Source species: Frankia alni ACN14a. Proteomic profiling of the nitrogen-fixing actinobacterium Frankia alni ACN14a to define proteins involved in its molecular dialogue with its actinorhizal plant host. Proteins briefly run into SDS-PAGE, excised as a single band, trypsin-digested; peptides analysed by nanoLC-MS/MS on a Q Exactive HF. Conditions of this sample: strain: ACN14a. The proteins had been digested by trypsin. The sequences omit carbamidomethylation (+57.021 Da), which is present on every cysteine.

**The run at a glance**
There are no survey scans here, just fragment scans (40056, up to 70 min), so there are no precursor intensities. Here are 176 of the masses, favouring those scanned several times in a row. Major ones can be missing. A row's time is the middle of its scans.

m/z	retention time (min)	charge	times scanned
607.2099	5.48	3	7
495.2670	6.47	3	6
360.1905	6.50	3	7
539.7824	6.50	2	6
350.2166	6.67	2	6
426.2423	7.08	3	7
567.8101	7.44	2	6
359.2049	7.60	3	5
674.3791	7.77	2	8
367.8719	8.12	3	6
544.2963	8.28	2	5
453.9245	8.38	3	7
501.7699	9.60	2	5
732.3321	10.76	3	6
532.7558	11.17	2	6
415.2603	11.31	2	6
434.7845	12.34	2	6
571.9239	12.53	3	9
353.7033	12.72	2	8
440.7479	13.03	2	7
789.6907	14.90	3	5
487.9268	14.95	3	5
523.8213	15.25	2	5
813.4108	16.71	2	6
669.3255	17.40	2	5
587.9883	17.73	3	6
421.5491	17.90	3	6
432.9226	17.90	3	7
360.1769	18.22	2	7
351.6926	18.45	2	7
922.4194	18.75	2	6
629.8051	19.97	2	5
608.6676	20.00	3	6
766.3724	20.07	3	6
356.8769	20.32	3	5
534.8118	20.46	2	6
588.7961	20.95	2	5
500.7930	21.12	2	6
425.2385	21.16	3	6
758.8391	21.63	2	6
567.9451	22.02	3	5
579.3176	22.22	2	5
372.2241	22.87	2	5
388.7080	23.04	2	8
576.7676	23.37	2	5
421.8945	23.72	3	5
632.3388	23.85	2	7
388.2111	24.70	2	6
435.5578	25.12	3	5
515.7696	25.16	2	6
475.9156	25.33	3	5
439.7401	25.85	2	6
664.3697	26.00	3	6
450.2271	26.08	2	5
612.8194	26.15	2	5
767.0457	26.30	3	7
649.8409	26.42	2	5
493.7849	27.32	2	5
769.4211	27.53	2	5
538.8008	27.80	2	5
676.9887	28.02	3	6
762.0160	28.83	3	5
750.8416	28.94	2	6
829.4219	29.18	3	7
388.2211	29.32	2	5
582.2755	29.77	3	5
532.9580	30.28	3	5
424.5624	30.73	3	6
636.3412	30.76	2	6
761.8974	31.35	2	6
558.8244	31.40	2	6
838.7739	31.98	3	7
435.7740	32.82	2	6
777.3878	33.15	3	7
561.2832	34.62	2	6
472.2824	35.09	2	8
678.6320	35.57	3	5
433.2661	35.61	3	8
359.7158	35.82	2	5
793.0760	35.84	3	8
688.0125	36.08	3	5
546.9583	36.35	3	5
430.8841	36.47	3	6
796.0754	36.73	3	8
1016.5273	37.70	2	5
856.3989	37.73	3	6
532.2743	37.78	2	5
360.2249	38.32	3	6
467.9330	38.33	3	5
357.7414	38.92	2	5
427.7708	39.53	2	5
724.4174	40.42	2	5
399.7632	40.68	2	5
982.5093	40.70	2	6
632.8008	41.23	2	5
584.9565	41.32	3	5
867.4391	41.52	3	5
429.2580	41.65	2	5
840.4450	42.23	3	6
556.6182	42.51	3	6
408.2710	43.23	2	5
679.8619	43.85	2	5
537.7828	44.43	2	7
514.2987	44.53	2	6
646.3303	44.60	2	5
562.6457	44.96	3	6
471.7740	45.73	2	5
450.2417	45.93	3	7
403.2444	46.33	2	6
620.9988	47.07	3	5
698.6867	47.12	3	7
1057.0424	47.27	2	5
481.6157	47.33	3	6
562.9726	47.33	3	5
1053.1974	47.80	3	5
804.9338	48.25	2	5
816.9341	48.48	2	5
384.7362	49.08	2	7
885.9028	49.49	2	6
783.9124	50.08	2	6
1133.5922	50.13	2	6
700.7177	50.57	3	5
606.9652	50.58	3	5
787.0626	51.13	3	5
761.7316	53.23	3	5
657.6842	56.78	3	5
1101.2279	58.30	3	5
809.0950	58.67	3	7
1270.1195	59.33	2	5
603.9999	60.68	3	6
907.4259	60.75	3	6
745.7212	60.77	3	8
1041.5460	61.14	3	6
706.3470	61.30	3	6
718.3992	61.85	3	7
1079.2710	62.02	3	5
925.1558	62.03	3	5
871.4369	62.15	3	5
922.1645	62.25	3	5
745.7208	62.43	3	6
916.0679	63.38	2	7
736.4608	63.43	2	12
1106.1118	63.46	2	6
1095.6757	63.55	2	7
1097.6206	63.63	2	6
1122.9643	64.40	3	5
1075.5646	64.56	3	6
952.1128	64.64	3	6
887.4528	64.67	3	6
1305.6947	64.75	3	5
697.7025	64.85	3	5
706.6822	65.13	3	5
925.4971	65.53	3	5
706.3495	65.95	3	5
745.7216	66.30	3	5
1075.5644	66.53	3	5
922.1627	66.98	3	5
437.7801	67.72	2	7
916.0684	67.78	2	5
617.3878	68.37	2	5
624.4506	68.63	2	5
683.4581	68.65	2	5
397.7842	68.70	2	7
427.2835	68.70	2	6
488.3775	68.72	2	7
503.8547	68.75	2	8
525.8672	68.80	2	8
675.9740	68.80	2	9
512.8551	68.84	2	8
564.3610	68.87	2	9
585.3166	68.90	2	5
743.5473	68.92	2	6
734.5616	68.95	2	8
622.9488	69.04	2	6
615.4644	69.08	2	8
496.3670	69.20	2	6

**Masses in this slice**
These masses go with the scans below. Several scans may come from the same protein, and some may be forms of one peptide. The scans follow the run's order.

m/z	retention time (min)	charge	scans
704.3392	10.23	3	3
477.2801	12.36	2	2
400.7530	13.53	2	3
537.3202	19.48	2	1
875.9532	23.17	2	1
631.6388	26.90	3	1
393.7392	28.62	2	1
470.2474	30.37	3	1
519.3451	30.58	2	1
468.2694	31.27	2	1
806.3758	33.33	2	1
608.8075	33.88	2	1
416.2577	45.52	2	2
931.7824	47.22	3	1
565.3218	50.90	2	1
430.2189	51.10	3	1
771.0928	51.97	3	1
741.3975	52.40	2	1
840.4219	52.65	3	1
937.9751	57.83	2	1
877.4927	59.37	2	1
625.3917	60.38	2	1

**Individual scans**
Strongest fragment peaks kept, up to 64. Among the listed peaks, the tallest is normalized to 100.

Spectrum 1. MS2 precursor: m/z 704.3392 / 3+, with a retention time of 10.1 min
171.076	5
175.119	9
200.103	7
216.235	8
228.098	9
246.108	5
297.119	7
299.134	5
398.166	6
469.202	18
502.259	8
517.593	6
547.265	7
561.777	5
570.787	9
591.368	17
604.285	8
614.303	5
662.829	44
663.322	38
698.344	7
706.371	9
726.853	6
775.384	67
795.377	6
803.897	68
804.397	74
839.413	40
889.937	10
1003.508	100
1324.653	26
Putative IDs:
1. SGTSTAGPGAPSHPAESHAHVR: 99%
Fragment assignments: [(175.12, "y1+"), (706.37, "y6+"), (1003.51, "y9+"), (502.26, "y9++"), (570.79, "y10++"), (614.30, "y11++"), (1324.65, "y12+"), (662.83, "y12++"), (698.34, "y13++"), (726.85, "y14++"), (775.38, "y15++"), (803.90, "y16++"), (839.41, "y17++"), (889.94, "y18++"), (246.11, "b3+"), (561.78, "y10-H2O++"), (795.38, "y16-NH3++"), (228.10, "b3-H2O+"), (547.27, "internal-PGAPSH"), (804.40, "y16++ iso1")]

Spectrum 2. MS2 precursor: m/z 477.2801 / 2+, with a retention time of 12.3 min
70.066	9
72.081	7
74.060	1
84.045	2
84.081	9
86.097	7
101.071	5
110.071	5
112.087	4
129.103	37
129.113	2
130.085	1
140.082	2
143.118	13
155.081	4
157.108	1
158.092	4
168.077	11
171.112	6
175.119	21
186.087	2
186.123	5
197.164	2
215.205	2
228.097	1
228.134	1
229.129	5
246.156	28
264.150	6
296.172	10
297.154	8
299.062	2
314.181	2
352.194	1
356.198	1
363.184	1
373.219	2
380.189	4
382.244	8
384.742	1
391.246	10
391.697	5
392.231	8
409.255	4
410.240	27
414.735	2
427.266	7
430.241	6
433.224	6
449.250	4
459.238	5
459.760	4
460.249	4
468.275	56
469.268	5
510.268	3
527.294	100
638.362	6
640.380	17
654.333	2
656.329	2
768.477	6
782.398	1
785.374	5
Putative IDs:
1. QGKLPGPTR: 99%
Fragment assignments: [(175.12, "y1+"), (373.22, "y3+"), (430.24, "y4+"), (527.29, "y5+"), (264.15, "y5++"), (640.38, "y6+"), (768.48, "y7+"), (384.74, "y7++"), (186.09, "b2+"), (314.18, "b3+"), (427.27, "b4+"), (157.11, "y1-H2O+"), (356.20, "y3-NH3+"), (510.27, "y5-NH3+"), (168.08, "b2-H2O+"), (296.17, "b3-H2O+"), (297.15, "b3-NH3+"), (409.26, "b4-H2O+"), (410.24, "b4-NH3+"), (101.07, "a1+"), (158.09, "a2+"), (468.28, "parent-H2O++"), (155.08, "internal-PG"), (186.12, "internal-GK"), (70.07, "immonium P"), (74.06, "immonium T"), (84.05, "immonium Q-NH3"), (84.08, "immonium K-NH3"), (86.10, "immonium L/I"), (112.09, "immonium R-NH3"), (129.11, "immonium R")]

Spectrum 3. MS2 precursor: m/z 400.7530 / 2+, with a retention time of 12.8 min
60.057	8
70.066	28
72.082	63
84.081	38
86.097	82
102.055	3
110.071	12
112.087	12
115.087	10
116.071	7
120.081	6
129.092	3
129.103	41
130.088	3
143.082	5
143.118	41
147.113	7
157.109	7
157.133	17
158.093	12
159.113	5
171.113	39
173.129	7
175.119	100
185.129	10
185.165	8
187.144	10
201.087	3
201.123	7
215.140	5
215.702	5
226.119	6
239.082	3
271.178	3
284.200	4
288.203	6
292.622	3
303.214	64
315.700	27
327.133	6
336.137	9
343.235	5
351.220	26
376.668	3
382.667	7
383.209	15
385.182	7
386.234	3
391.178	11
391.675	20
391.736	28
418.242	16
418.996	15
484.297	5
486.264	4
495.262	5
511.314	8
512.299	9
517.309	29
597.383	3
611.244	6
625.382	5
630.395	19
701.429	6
Putative IDs:
1. VAIVDKR: 99%
Fragment assignments: [(175.12, "y1+"), (303.21, "y2+"), (418.24, "y3+"), (517.31, "y4+"), (630.40, "y5+"), (315.70, "y5++"), (701.43, "y6+"), (351.22, "y6++"), (171.11, "b2+"), (284.20, "b3+"), (157.11, "y1-H2O+"), (158.09, "y1-NH3+"), (143.12, "a2+"), (157.13, "internal-AI-CO"), (185.13, "internal-AI"), (72.08, "immonium V"), (84.08, "immonium K-NH3"), (86.10, "immonium L/I"), (112.09, "immonium R-NH3")]

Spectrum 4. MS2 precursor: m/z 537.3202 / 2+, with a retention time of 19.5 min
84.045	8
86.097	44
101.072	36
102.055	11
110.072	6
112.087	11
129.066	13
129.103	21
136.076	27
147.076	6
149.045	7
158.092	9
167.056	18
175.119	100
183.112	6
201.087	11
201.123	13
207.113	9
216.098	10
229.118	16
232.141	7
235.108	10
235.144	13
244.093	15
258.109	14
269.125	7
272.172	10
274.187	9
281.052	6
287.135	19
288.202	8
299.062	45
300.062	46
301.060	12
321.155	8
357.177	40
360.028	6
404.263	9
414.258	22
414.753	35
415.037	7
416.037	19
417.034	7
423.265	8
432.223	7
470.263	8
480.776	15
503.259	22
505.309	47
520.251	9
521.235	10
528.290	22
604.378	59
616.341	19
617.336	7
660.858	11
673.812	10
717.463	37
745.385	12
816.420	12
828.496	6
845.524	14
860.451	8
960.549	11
Putative IDs:
1. LDQLVTTKR: 99%
Fragment assignments: [(175.12, "y1+"), (404.26, "y3+"), (505.31, "y4+"), (604.38, "y5+"), (717.46, "y6+"), (845.52, "y7+"), (423.27, "y7++"), (960.55, "y8+"), (480.78, "y8++"), (229.12, "b2+"), (357.18, "b3+"), (470.26, "b4+"), (158.09, "y1-NH3+"), (828.50, "y7-NH3+"), (414.26, "y7-H2O++"), (414.75, "y7-NH3++"), (201.12, "a2+"), (216.10, "internal-DQ-CO"), (244.09, "internal-DQ"), (84.05, "immonium Q-NH3"), (86.10, "immonium L/I"), (101.07, "immonium Q"), (112.09, "immonium R-NH3")]

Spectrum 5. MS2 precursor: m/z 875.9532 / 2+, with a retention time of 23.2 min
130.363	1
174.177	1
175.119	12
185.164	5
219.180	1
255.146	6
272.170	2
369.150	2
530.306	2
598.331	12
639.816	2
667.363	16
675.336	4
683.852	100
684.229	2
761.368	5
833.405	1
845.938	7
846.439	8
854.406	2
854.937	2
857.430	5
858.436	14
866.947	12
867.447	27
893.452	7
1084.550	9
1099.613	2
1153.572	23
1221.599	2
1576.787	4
Putative IDs:
1. LVGDGRPYPEHGLGQR: 90%
Fragment assignments: [(175.12, "y1+"), (530.31, "y5+"), (667.36, "y6+"), (893.45, "y8+"), (1153.57, "y10+"), (683.85, "y12++"), (598.33, "b6+"), (858.44, "b8+"), (1084.55, "b10+"), (1221.60, "b11+"), (639.82, "b12++"), (1576.79, "b15+"), (675.34, "y12-NH3++"), (761.37, "y14-NH3++"), (185.16, "a2+"), (866.95, "parent-H2O++"), (867.45, "parent-NH3++")]

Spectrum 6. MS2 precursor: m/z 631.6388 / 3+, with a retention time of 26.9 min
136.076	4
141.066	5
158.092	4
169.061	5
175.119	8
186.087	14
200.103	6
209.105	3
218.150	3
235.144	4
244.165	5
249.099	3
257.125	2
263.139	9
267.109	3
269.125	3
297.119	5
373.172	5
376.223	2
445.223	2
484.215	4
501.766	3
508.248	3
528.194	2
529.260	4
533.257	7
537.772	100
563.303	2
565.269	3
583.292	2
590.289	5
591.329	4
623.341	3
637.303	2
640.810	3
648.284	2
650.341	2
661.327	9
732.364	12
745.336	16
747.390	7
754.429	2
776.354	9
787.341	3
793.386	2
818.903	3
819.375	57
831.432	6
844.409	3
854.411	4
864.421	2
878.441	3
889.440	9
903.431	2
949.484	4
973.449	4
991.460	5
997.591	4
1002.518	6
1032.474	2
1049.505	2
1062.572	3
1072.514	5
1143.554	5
Putative IDs:
1. ANAGVEAHAVEVPDGEEAK: 99%
Fragment assignments: [(218.15, "y2+"), (533.26, "y5+"), (648.28, "y6+"), (745.34, "y7+"), (373.17, "y7++"), (844.41, "y8+"), (973.45, "y9+"), (1072.51, "y10+"), (1143.55, "y11+"), (640.81, "y12++"), (818.90, "y16++"), (854.41, "y17++"), (186.09, "b2+"), (257.13, "b3+"), (1049.51, "b11+"), (169.06, "b2-NH3+"), (297.12, "b4-NH3+"), (903.43, "b10-NH3+"), (1032.47, "b11-NH3+"), (158.09, "a2+"), (528.19, "internal-PDGEE")]
Looks chimeric with: TGLCVAAGGATER [z=2] - y1+ 175.12, y6+ 590.29, y7+ 661.33, y8+ 732.36, y9+ 831.43, y10+ 991.46

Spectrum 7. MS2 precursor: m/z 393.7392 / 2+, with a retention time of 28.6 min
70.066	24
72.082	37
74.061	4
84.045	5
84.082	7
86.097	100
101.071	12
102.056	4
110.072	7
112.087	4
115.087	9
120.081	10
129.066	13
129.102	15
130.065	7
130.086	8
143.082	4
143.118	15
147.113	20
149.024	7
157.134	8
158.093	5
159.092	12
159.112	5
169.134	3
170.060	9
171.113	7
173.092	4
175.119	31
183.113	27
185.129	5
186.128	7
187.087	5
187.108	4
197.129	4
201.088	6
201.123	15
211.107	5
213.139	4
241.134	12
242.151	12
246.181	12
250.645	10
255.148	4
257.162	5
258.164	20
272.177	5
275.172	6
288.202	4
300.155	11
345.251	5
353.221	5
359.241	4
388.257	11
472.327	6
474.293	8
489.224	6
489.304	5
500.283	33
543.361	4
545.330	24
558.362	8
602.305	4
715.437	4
Putative IDs:
1. AGLAEVVK: 99%
Fragment assignments: [(147.11, "y1+"), (246.18, "y2+"), (345.25, "y3+"), (474.29, "y4+"), (545.33, "y5+"), (715.44, "y7+"), (129.07, "b2+"), (242.15, "b3+"), (129.10, "y1-H2O+"), (130.09, "y1-NH3+"), (101.07, "a2+"), (300.16, "internal-AEV"), (72.08, "immonium V"), (84.05, "immonium E-H2O"), (84.08, "immonium K-NH3"), (86.10, "immonium L/I"), (102.06, "immonium E")]

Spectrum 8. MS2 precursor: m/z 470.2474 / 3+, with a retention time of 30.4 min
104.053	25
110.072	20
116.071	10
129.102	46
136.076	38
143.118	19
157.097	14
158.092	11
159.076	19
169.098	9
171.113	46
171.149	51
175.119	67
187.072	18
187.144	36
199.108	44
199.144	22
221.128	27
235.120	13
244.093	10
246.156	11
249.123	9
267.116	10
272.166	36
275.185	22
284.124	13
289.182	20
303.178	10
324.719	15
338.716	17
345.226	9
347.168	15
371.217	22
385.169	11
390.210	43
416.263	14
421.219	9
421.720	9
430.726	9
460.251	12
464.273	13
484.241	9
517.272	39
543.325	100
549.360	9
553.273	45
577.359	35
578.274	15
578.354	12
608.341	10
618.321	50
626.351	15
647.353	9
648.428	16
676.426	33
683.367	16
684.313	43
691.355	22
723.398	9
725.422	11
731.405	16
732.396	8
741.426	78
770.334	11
Putative IDs:
1. KLPADTVMYSAGR: 99%
Fragment assignments: [(175.12, "y1+"), (303.18, "y3+"), (390.21, "y4+"), (553.27, "y5+"), (684.31, "y6+"), (626.35, "b6+"), (725.42, "b7+"), (158.09, "y1-NH3+"), (608.34, "b6-H2O+"), (284.12, "internal-PAD"), (385.17, "internal-PADT"), (484.24, "internal-PADTV"), (104.05, "immonium M"), (136.08, "immonium Y")]

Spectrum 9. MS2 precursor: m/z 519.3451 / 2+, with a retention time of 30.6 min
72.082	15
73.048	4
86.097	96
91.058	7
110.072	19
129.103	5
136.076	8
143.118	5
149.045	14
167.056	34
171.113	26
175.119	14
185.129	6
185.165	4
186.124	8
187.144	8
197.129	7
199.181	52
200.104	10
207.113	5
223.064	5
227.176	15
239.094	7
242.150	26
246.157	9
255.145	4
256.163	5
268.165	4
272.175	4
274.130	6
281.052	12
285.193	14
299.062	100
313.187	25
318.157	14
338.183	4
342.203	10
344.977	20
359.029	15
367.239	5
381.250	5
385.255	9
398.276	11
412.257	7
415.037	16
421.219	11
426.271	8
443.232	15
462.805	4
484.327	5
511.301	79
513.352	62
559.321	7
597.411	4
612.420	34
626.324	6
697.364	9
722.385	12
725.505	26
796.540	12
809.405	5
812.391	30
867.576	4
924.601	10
Putative IDs:
1. LGAALVPIRK: 99%
Fragment assignments: [(513.35, "y4+"), (612.42, "y5+"), (725.51, "y6+"), (796.54, "y7+"), (867.58, "y8+"), (924.60, "y9+"), (462.81, "y9++"), (171.11, "b2+"), (242.15, "b3+"), (313.19, "b4+"), (426.27, "b5+"), (129.10, "y1-H2O+"), (143.12, "a2+"), (285.19, "a4+"), (398.28, "a5+"), (200.10, "internal-GAA"), (381.25, "internal-ALVP"), (72.08, "immonium V"), (86.10, "immonium L/I")]
Looks chimeric with: LLDADPAAPR [z=2] - y1+ 175.12, b2+ 227.18, b3+ 342.20, y5+ 511.30, y6+ 626.32, y7+ 697.36, y8+ 812.39

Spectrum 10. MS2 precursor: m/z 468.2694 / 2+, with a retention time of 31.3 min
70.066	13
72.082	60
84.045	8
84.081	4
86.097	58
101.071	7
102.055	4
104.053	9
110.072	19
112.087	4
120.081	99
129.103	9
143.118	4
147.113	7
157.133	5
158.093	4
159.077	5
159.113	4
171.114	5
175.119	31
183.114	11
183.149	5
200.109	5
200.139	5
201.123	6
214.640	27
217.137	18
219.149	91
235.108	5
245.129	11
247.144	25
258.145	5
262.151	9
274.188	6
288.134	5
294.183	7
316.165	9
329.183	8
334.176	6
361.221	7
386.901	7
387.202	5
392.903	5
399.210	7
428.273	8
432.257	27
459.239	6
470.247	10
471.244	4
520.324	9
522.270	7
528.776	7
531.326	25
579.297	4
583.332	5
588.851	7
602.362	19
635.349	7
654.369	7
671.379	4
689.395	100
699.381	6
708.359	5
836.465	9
Putative IDs:
1. VFSAVAVSR: 99%
Fragment assignments: [(175.12, "y1+"), (262.15, "y2+"), (361.22, "y3+"), (432.26, "y4+"), (531.33, "y5+"), (602.36, "y6+"), (689.40, "y7+"), (836.47, "y8+"), (247.14, "b2+"), (334.18, "b3+"), (158.09, "y1-NH3+"), (671.38, "y7-H2O+"), (316.17, "b3-H2O+"), (387.20, "b4-H2O+"), (219.15, "a2+"), (143.12, "internal-AV-CO"), (159.08, "internal-SA"), (171.11, "internal-AV"), (235.11, "internal-FS"), (258.15, "internal-SAV"), (329.18, "internal-SAVA"), (72.08, "immonium V"), (112.09, "immonium R-NH3"), (120.08, "immonium F")]

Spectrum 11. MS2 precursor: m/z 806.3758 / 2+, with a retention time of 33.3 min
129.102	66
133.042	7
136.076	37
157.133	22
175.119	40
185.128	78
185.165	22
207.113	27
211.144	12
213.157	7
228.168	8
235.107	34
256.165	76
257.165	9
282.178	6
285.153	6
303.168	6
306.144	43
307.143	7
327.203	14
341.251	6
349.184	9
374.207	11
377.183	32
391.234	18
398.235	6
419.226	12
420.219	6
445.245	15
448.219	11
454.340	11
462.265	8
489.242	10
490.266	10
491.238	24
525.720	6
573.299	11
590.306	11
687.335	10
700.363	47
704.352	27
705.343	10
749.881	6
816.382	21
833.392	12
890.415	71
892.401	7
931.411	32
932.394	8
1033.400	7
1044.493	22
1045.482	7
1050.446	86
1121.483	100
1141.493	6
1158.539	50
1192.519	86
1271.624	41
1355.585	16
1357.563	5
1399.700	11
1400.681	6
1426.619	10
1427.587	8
Putative IDs:
1. LAAYAACGENVNAMR via the M+1 peak: 99%
Fragment assignments: [(175.12, "y1+"), (491.24, "y4+"), (590.31, "y5+"), (704.35, "y6+"), (833.39, "y7+"), (890.42, "y8+"), (1050.45, "y9+"), (525.72, "y9++"), (1121.48, "y10+"), (1192.52, "y11+"), (1355.59, "y12+"), (1426.62, "y13+"), (185.13, "b2+"), (256.17, "b3+"), (419.23, "b4+"), (490.27, "b5+"), (157.13, "a2+"), (228.17, "a3+"), (391.23, "a4+"), (207.11, "internal-AY-CO"), (235.11, "internal-AY"), (306.14, "internal-AAY"), (377.18, "internal-AAYA"), (133.04, "immonium C(cam)"), (136.08, "immonium Y")]

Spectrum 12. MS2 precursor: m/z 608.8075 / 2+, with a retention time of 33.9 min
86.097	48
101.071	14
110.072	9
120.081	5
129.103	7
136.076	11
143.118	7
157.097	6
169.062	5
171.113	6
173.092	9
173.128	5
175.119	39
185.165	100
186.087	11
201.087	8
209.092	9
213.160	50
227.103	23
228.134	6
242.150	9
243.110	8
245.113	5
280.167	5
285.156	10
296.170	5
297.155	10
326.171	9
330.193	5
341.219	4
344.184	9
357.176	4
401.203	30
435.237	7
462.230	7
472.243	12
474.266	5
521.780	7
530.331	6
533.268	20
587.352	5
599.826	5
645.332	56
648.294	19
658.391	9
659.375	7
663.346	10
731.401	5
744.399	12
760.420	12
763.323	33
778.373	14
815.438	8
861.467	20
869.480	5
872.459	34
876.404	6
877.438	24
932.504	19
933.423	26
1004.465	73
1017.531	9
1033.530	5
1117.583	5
Putative IDs:
1. LVAGLDDATADR: 90%
Fragment assignments: [(175.12, "y1+"), (462.23, "y4+"), (533.27, "y5+"), (648.29, "y6+"), (763.32, "y7+"), (876.40, "y8+"), (933.42, "y9+"), (1004.47, "y10+"), (213.16, "b2+"), (341.22, "b4+"), (185.17, "a2+"), (143.12, "internal-VA-CO"), (171.11, "internal-VA"), (173.09, "internal-AT"), (228.13, "internal-VAG"), (242.15, "internal-AGL"), (357.18, "internal-AGLD"), (86.10, "immonium L/I")]

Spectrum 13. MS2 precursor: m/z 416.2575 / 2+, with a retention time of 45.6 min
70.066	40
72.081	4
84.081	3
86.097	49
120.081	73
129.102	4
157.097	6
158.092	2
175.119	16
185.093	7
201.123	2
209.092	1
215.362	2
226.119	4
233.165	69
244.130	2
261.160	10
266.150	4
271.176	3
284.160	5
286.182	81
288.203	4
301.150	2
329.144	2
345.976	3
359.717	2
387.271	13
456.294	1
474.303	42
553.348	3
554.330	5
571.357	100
Putative IDs:
1. LFPSVLR: 99%
Fragment assignments: [(175.12, "y1+"), (288.20, "y2+"), (387.27, "y3+"), (474.30, "y4+"), (571.36, "y5+"), (286.18, "y5++"), (359.72, "y6++"), (261.16, "b2+"), (158.09, "y1-NH3+"), (271.18, "y2-NH3+"), (456.29, "y4-H2O+"), (553.35, "y5-H2O+"), (554.33, "y5-NH3+"), (233.17, "a2+"), (157.10, "internal-PS-CO"), (185.09, "internal-PS"), (266.15, "internal-PSV-H2O"), (284.16, "internal-PSV"), (70.07, "immonium P"), (72.08, "immonium V"), (86.10, "immonium L/I"), (120.08, "immonium F")]

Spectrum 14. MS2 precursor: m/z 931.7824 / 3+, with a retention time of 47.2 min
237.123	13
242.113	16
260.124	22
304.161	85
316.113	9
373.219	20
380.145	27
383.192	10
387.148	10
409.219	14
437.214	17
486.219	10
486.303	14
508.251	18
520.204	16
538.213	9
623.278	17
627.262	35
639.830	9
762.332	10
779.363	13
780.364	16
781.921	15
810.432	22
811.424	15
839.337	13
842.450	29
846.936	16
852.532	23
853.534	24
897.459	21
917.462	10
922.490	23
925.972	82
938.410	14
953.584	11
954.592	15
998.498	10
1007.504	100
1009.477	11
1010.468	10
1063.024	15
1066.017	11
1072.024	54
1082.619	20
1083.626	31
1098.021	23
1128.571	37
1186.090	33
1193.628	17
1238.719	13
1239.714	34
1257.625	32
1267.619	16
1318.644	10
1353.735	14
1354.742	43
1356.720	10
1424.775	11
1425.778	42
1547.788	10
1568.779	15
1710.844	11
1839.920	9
Putative IDs:
1. SATYDLEYGTATIEIHADAVRPDER: 99%
Fragment assignments: [(304.16, "y2+"), (842.45, "y7+"), (639.83, "y11++"), (811.42, "y14++"), (846.94, "y15++"), (897.46, "y16++"), (925.97, "y17++"), (1007.50, "y18++"), (1072.02, "y19++"), (1128.57, "y20++"), (1186.09, "y21++"), (1267.62, "y22++"), (260.12, "b3+"), (538.21, "b5+"), (917.46, "y17-NH3++"), (998.50, "y18-H2O++"), (1063.02, "y19-H2O++"), (242.11, "b3-H2O+"), (520.20, "b5-H2O+"), (762.33, "b7-H2O+"), (380.15, "internal-TYD")]
Looks chimeric with: LEGHADGVETPLGVLPTR [z=2] - y3+ 373.22, b4+ 437.21, y4+ 486.30, b5+ 508.25, b6+ 623.28, y8+ 852.53, y9+ 953.58, y10+ 1082.62, y12+ 1238.72, y13+ 1353.74, y14+ 1424.78

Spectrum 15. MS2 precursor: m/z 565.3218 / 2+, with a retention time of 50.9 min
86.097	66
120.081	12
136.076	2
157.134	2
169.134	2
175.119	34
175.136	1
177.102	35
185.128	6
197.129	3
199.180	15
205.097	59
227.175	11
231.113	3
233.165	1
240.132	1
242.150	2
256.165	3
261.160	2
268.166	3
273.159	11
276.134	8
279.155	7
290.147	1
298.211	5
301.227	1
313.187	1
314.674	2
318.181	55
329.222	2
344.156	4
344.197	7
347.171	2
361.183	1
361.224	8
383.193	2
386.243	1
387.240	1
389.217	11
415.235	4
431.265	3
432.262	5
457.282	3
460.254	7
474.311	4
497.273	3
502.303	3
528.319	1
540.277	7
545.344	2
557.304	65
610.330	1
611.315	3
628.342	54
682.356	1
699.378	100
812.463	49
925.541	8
Putative IDs:
1. GFLLAAPVADR: 99%
Fragment assignments: [(175.12, "y1+"), (290.15, "y2+"), (361.18, "y3+"), (460.25, "y4+"), (557.30, "y5+"), (279.16, "y5++"), (628.34, "y6+"), (314.67, "y6++"), (699.38, "y7+"), (812.46, "y8+"), (925.54, "y9+"), (205.10, "b2+"), (318.18, "b3+"), (431.27, "b4+"), (502.30, "b5+"), (344.16, "y3-NH3+"), (540.28, "y5-NH3+"), (610.33, "y6-H2O+"), (611.32, "y6-NH3+"), (682.36, "y7-NH3+"), (177.10, "a2+"), (474.31, "a5+"), (157.13, "internal-LA-CO"), (169.13, "internal-PV-CO"), (185.13, "internal-LA"), (197.13, "internal-PV"), (199.18, "internal-LL-CO"), (227.18, "internal-LL"), (233.17, "internal-FL-CO"), (240.13, "internal-AAP"), (256.17, "internal-LAA"), (261.16, "internal-FL"), (268.17, "internal-APV"), (298.21, "internal-LLA"), (383.19, "internal-PVAD"), (86.10, "immonium L/I"), (120.08, "immonium F")]

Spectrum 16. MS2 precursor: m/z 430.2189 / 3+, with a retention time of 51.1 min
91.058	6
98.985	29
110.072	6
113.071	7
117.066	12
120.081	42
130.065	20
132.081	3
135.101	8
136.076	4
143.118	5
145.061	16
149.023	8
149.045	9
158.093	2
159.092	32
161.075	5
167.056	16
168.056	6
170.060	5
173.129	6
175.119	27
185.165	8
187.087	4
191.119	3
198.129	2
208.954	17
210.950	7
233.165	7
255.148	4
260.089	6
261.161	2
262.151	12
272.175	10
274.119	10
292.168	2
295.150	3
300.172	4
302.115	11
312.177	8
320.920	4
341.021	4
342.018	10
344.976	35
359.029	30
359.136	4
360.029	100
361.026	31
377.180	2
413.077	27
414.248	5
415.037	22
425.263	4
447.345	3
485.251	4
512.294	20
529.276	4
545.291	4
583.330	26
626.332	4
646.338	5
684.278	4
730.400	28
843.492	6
Putative IDs:
1. SGDWLFASLHR: 99%
Fragment assignments: [(175.12, "y1+"), (312.18, "y2+"), (425.26, "y3+"), (512.29, "y4+"), (583.33, "y5+"), (292.17, "y5++"), (730.40, "y6+"), (843.49, "y7+"), (145.06, "b2+"), (260.09, "b3+"), (158.09, "y1-NH3+"), (295.15, "y2-NH3+"), (117.07, "a2+"), (359.14, "internal-GDW"), (110.07, "immonium H"), (120.08, "immonium F"), (159.09, "immonium W")]

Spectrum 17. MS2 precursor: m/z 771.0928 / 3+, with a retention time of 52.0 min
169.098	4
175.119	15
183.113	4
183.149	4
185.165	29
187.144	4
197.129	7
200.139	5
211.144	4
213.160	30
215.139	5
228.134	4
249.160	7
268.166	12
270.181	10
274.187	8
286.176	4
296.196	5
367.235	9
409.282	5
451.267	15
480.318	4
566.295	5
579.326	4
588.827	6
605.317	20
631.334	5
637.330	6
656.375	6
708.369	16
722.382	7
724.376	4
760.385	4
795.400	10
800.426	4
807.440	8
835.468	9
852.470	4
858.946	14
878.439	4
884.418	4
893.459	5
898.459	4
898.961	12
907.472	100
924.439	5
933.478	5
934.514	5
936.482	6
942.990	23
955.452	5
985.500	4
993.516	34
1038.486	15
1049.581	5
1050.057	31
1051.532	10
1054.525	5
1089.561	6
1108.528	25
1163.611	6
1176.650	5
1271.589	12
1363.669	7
Putative IDs:
1. LVLTAPPTAWATRPAQADLYR: 98%
Fragment assignments: [(175.12, "y1+"), (451.27, "y3+"), (566.30, "y4+"), (637.33, "y5+"), (933.48, "y8+"), (631.33, "y11++"), (724.38, "y12++"), (858.95, "y15++"), (907.47, "y16++"), (942.99, "y17++"), (993.52, "y18++"), (1050.06, "y19++"), (213.16, "b2+"), (898.46, "y16-H2O++"), (898.96, "y16-NH3++"), (409.28, "b4-H2O+"), (480.32, "b5-H2O+"), (185.17, "a2+"), (169.10, "internal-AP"), (187.14, "internal-LT-CO"), (197.13, "internal-LT-H2O"), (215.14, "internal-LT"), (268.17, "internal-LTA-H2O"), (286.18, "internal-LTA")]
Looks chimeric with: ALLHSAEIVDNINESESFGIR [z=3] - y5+ 579.33, y6+ 708.37, b7+ 722.38, y7+ 795.40, b8+ 835.47, y8+ 924.44, y9+ 1038.49, b11+ 1163.61

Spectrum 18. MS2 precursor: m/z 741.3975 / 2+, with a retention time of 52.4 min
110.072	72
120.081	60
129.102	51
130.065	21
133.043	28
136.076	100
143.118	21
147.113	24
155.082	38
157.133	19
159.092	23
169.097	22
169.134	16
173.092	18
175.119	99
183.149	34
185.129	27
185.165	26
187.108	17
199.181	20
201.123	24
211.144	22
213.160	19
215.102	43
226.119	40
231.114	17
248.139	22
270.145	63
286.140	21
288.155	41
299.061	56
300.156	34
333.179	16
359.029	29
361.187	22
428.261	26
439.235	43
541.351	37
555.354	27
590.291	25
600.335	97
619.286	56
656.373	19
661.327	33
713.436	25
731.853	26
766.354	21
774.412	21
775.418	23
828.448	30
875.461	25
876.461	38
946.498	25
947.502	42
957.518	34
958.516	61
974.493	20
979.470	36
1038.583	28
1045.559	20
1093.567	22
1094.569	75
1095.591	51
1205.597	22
Putative IDs:
1. VDATGPIDIPGIGEK: 90%
Fragment assignments: [(147.11, "y1+"), (333.18, "y3+"), (600.34, "y6+"), (828.45, "y8+"), (1038.58, "y10+"), (215.10, "b2+"), (286.14, "b3+"), (129.10, "y1-H2O+"), (187.11, "a2+")]

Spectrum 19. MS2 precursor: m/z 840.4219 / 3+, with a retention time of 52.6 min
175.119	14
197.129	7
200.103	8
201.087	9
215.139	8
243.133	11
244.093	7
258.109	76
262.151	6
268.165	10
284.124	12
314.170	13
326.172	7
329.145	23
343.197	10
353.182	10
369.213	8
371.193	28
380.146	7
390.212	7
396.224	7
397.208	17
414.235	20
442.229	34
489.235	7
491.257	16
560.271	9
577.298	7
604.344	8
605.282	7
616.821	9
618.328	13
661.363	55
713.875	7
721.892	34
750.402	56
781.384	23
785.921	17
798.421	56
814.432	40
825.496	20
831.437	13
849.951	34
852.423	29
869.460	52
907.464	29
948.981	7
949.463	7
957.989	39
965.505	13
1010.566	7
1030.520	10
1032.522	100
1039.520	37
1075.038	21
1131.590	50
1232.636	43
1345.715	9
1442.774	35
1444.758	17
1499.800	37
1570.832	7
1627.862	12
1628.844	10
Putative IDs:
1. GAELAYTDAGAGPLTVYAHGLTQSR: 99%
Fragment assignments: [(175.12, "y1+"), (262.15, "y2+"), (390.21, "y3+"), (491.26, "y4+"), (604.34, "y5+"), (661.36, "y6+"), (798.42, "y7+"), (869.46, "y8+"), (1032.52, "y9+"), (1131.59, "y10+"), (1232.64, "y11+"), (616.82, "y11++"), (1345.72, "y12+"), (1442.77, "y13+"), (721.89, "y13++"), (1499.80, "y14+"), (750.40, "y14++"), (1570.83, "y15+"), (785.92, "y15++"), (1627.86, "y16+"), (814.43, "y16++"), (849.95, "y17++"), (907.46, "y18++"), (957.99, "y19++"), (1039.52, "y20++"), (1075.04, "y21++"), (258.11, "b3+"), (371.19, "b4+"), (442.23, "b5+"), (948.98, "y19-H2O++"), (1030.52, "y20-H2O++"), (353.18, "b4-H2O+"), (949.46, "b20-H2O++"), (343.20, "a4+"), (414.24, "a5+"), (197.13, "internal-LT-H2O"), (200.10, "internal-AGA"), (201.09, "internal-AE"), (215.14, "internal-LT"), (243.13, "internal-EL"), (244.09, "internal-DAG"), (268.17, "internal-GPL"), (314.17, "internal-AEL"), (369.21, "internal-GPLT"), (380.15, "internal-YTD")]

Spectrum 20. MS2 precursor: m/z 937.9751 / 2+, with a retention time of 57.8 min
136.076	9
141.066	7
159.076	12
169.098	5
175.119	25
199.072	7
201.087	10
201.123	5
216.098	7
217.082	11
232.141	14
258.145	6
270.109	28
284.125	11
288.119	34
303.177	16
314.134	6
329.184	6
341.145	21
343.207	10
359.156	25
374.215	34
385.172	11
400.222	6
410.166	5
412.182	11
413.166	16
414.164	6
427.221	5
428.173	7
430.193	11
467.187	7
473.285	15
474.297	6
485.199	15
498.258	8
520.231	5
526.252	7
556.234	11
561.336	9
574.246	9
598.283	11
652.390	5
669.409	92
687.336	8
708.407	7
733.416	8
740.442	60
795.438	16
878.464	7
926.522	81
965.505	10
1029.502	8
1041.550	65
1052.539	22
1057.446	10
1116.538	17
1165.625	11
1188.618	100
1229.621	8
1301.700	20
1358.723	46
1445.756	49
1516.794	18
Putative IDs:
1. ASEAASGLFDWAPVVAAGR: 99%
Fragment assignments: [(175.12, "y1+"), (232.14, "y2+"), (303.18, "y3+"), (374.22, "y4+"), (473.29, "y5+"), (669.41, "y7+"), (740.44, "y8+"), (926.52, "y9+"), (1041.55, "y10+"), (1188.62, "y11+"), (1301.70, "y12+"), (1358.72, "y13+"), (1445.76, "y14+"), (1516.79, "y15+"), (159.08, "b2+"), (288.12, "b3+"), (359.16, "b4+"), (430.19, "b5+"), (574.25, "b7+"), (687.34, "b8+"), (141.07, "b2-H2O+"), (270.11, "b3-H2O+"), (341.15, "b4-H2O+"), (412.18, "b5-H2O+"), (556.23, "b7-H2O+"), (169.10, "internal-AP"), (199.07, "internal-SE-H2O"), (201.09, "internal-EA"), (216.10, "internal-ASG"), (217.08, "internal-SE"), (258.15, "internal-SGL"), (329.18, "internal-ASGL")]

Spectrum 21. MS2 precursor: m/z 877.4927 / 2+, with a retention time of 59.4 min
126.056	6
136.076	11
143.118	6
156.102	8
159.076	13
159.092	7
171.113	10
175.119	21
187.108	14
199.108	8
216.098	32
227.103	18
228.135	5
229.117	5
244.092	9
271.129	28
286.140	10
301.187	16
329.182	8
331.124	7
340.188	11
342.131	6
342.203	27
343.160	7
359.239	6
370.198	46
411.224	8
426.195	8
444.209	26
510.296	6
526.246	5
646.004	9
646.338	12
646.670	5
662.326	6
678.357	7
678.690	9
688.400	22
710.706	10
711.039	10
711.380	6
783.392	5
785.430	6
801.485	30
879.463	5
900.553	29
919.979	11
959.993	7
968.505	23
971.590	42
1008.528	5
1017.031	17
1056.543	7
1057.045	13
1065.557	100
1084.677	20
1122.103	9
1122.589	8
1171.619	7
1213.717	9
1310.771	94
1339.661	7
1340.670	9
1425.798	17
Putative IDs:
1. TGGLDPELAVISLEIAR: 99%
Fragment assignments: [(175.12, "y1+"), (359.24, "y3+"), (688.40, "y6+"), (801.49, "y7+"), (900.55, "y8+"), (971.59, "y9+"), (1084.68, "y10+"), (1213.72, "y11+"), (1310.77, "y12+"), (1425.80, "y13+"), (159.08, "b2+"), (216.10, "b3+"), (329.18, "b4+"), (444.21, "b5+"), (783.39, "b8+"), (426.20, "b5-H2O+"), (301.19, "a4+"), (228.14, "internal-GGL"), (286.14, "internal-GLD"), (340.19, "internal-PEL"), (342.13, "internal-DPE"), (343.16, "internal-GGLD"), (411.22, "internal-PELA"), (510.30, "internal-PELAV")]

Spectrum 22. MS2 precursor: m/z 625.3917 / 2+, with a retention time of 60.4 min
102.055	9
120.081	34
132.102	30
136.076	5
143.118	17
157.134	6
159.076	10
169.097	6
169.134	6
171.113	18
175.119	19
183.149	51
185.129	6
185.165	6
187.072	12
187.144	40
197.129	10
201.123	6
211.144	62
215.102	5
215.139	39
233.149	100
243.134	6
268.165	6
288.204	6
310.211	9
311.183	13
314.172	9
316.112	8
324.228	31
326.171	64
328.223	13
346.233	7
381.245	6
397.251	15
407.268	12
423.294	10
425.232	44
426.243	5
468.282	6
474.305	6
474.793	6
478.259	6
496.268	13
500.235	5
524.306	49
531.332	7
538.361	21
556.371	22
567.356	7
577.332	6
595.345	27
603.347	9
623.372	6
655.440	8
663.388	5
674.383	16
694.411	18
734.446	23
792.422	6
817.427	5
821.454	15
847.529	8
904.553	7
Putative IDs:
1. VAPLDVVPLLTI: 99%
Fragment assignments: [(132.10, "y1+"), (233.15, "y2+"), (346.23, "y3+"), (556.37, "y5+"), (655.44, "y6+"), (171.11, "b2+"), (268.17, "b3+"), (381.25, "b4+"), (595.35, "b6+"), (694.41, "b7+"), (904.55, "b9+"), (215.14, "y2-H2O+"), (328.22, "y3-H2O+"), (538.36, "y5-H2O+"), (478.26, "b5-H2O+"), (577.33, "b6-H2O+"), (143.12, "a2+"), (310.21, "internal-VPL"), (314.17, "internal-DVV"), (324.23, "internal-PLL"), (326.17, "internal-PLD"), (423.29, "internal-VPLL"), (524.31, "internal-PLDVV")]

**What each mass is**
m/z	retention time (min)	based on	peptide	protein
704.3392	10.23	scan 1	SGTSTAGPGAPSHPAESHAHVR	Predicted hydrolase or acyltransferase (Alpha/beta hydrolase superfamily) (Q0RL43)
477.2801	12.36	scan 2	QGKLPGPTR	apt
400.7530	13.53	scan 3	VAIVDKR	sthA
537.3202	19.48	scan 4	LDQLVTTKR	Transcription regulator of the Arc/MetJ class (Q0RUH2)
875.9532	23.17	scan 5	LVGDGRPYPEHGLGQR	Transcription regulator of the Arc/MetJ class (Q0RUH2)
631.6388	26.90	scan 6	ANAGVEAHAVEVPDGEEAK	aroB
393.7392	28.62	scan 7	AGLAEVVK	aroB
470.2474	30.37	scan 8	KLPADTVMYSAGR	sthA
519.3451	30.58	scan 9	LGAALVPIRK	apt
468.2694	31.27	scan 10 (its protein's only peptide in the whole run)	VFSAVAVSR	Uncharacterized protein (Q0RSR7) (rests on one peptide)
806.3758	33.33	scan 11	LAAYAACGENVNAMR via the M+1 peak	sthA
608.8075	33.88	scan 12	LVAGLDDATADR	aroB
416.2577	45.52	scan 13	LFPSVLR	Predicted hydrolase or acyltransferase (Alpha/beta hydrolase superfamily) (Q0RL43)
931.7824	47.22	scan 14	SATYDLEYGTATIEIHADAVRPDER	apt
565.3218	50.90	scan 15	GFLLAAPVADR	apt
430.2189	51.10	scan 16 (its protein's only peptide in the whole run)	SGDWLFASLHR	udgB (rests on one peptide)
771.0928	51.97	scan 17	LVLTAPPTAWATRPAQADLYR	Predicted hydrolase or acyltransferase (Alpha/beta hydrolase superfamily) (Q0RL43)
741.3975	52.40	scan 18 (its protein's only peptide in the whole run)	VDATGPIDIPGIGEK	Leucine-binding protein domain-containing protein (Q0RE65) (rests on one peptide)
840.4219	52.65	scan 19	GAELAYTDAGAGPLTVYAHGLTQSR	Predicted hydrolase or acyltransferase (Alpha/beta hydrolase superfamily) (Q0RL43)
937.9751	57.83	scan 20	ASEAASGLFDWAPVVAAGR	Predicted hydrolase or acyltransferase (Alpha/beta hydrolase superfamily) (Q0RL43)
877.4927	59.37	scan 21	TGGLDPELAVISLEIAR	Mycothiol-dependent maleylpyruvate isomerase metal-binding domain-containing protein (Q0REC3)
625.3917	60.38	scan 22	VAPLDVVPLLTI	apt

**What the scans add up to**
- Scans 1, 13, 17, 19 and 20: 5 peptides of Predicted hydrolase or acyltransferase (Alpha/beta hydrolase superfamily) (FRAAL3118, Q0RL43). These scans cover residues 2-67, 137-157 and 200-206 of its 287 residues.
- Scans 2, 9, 14, 15 and 22: 5 peptides of Adenine phosphoribosyltransferase (apt, Q0RNU1). These scans cover residues 78-132 and 178-189 of its 189 residues.
- Scans 3, 8 and 11: 3 peptides of NAD(P)(+) transhydrogenase (Si-specific) (sthA, Q0RCP8). These scans cover residues 73-79, 302-314 and 371-385 of its 513 residues.
- Scans 4 and 5: 2 peptides of Transcription regulator of the Arc/MetJ class (FRAAL0085, Q0RUH2). These scans cover residues 7-22 and 34-42 of its 113 residues.
- Scans 6, 7 and 12: 3 peptides of 3-dehydroquinate synthase (aroB, Q0RF72). These scans cover residues 66-84, 188-195 and 283-294 of its 371 residues.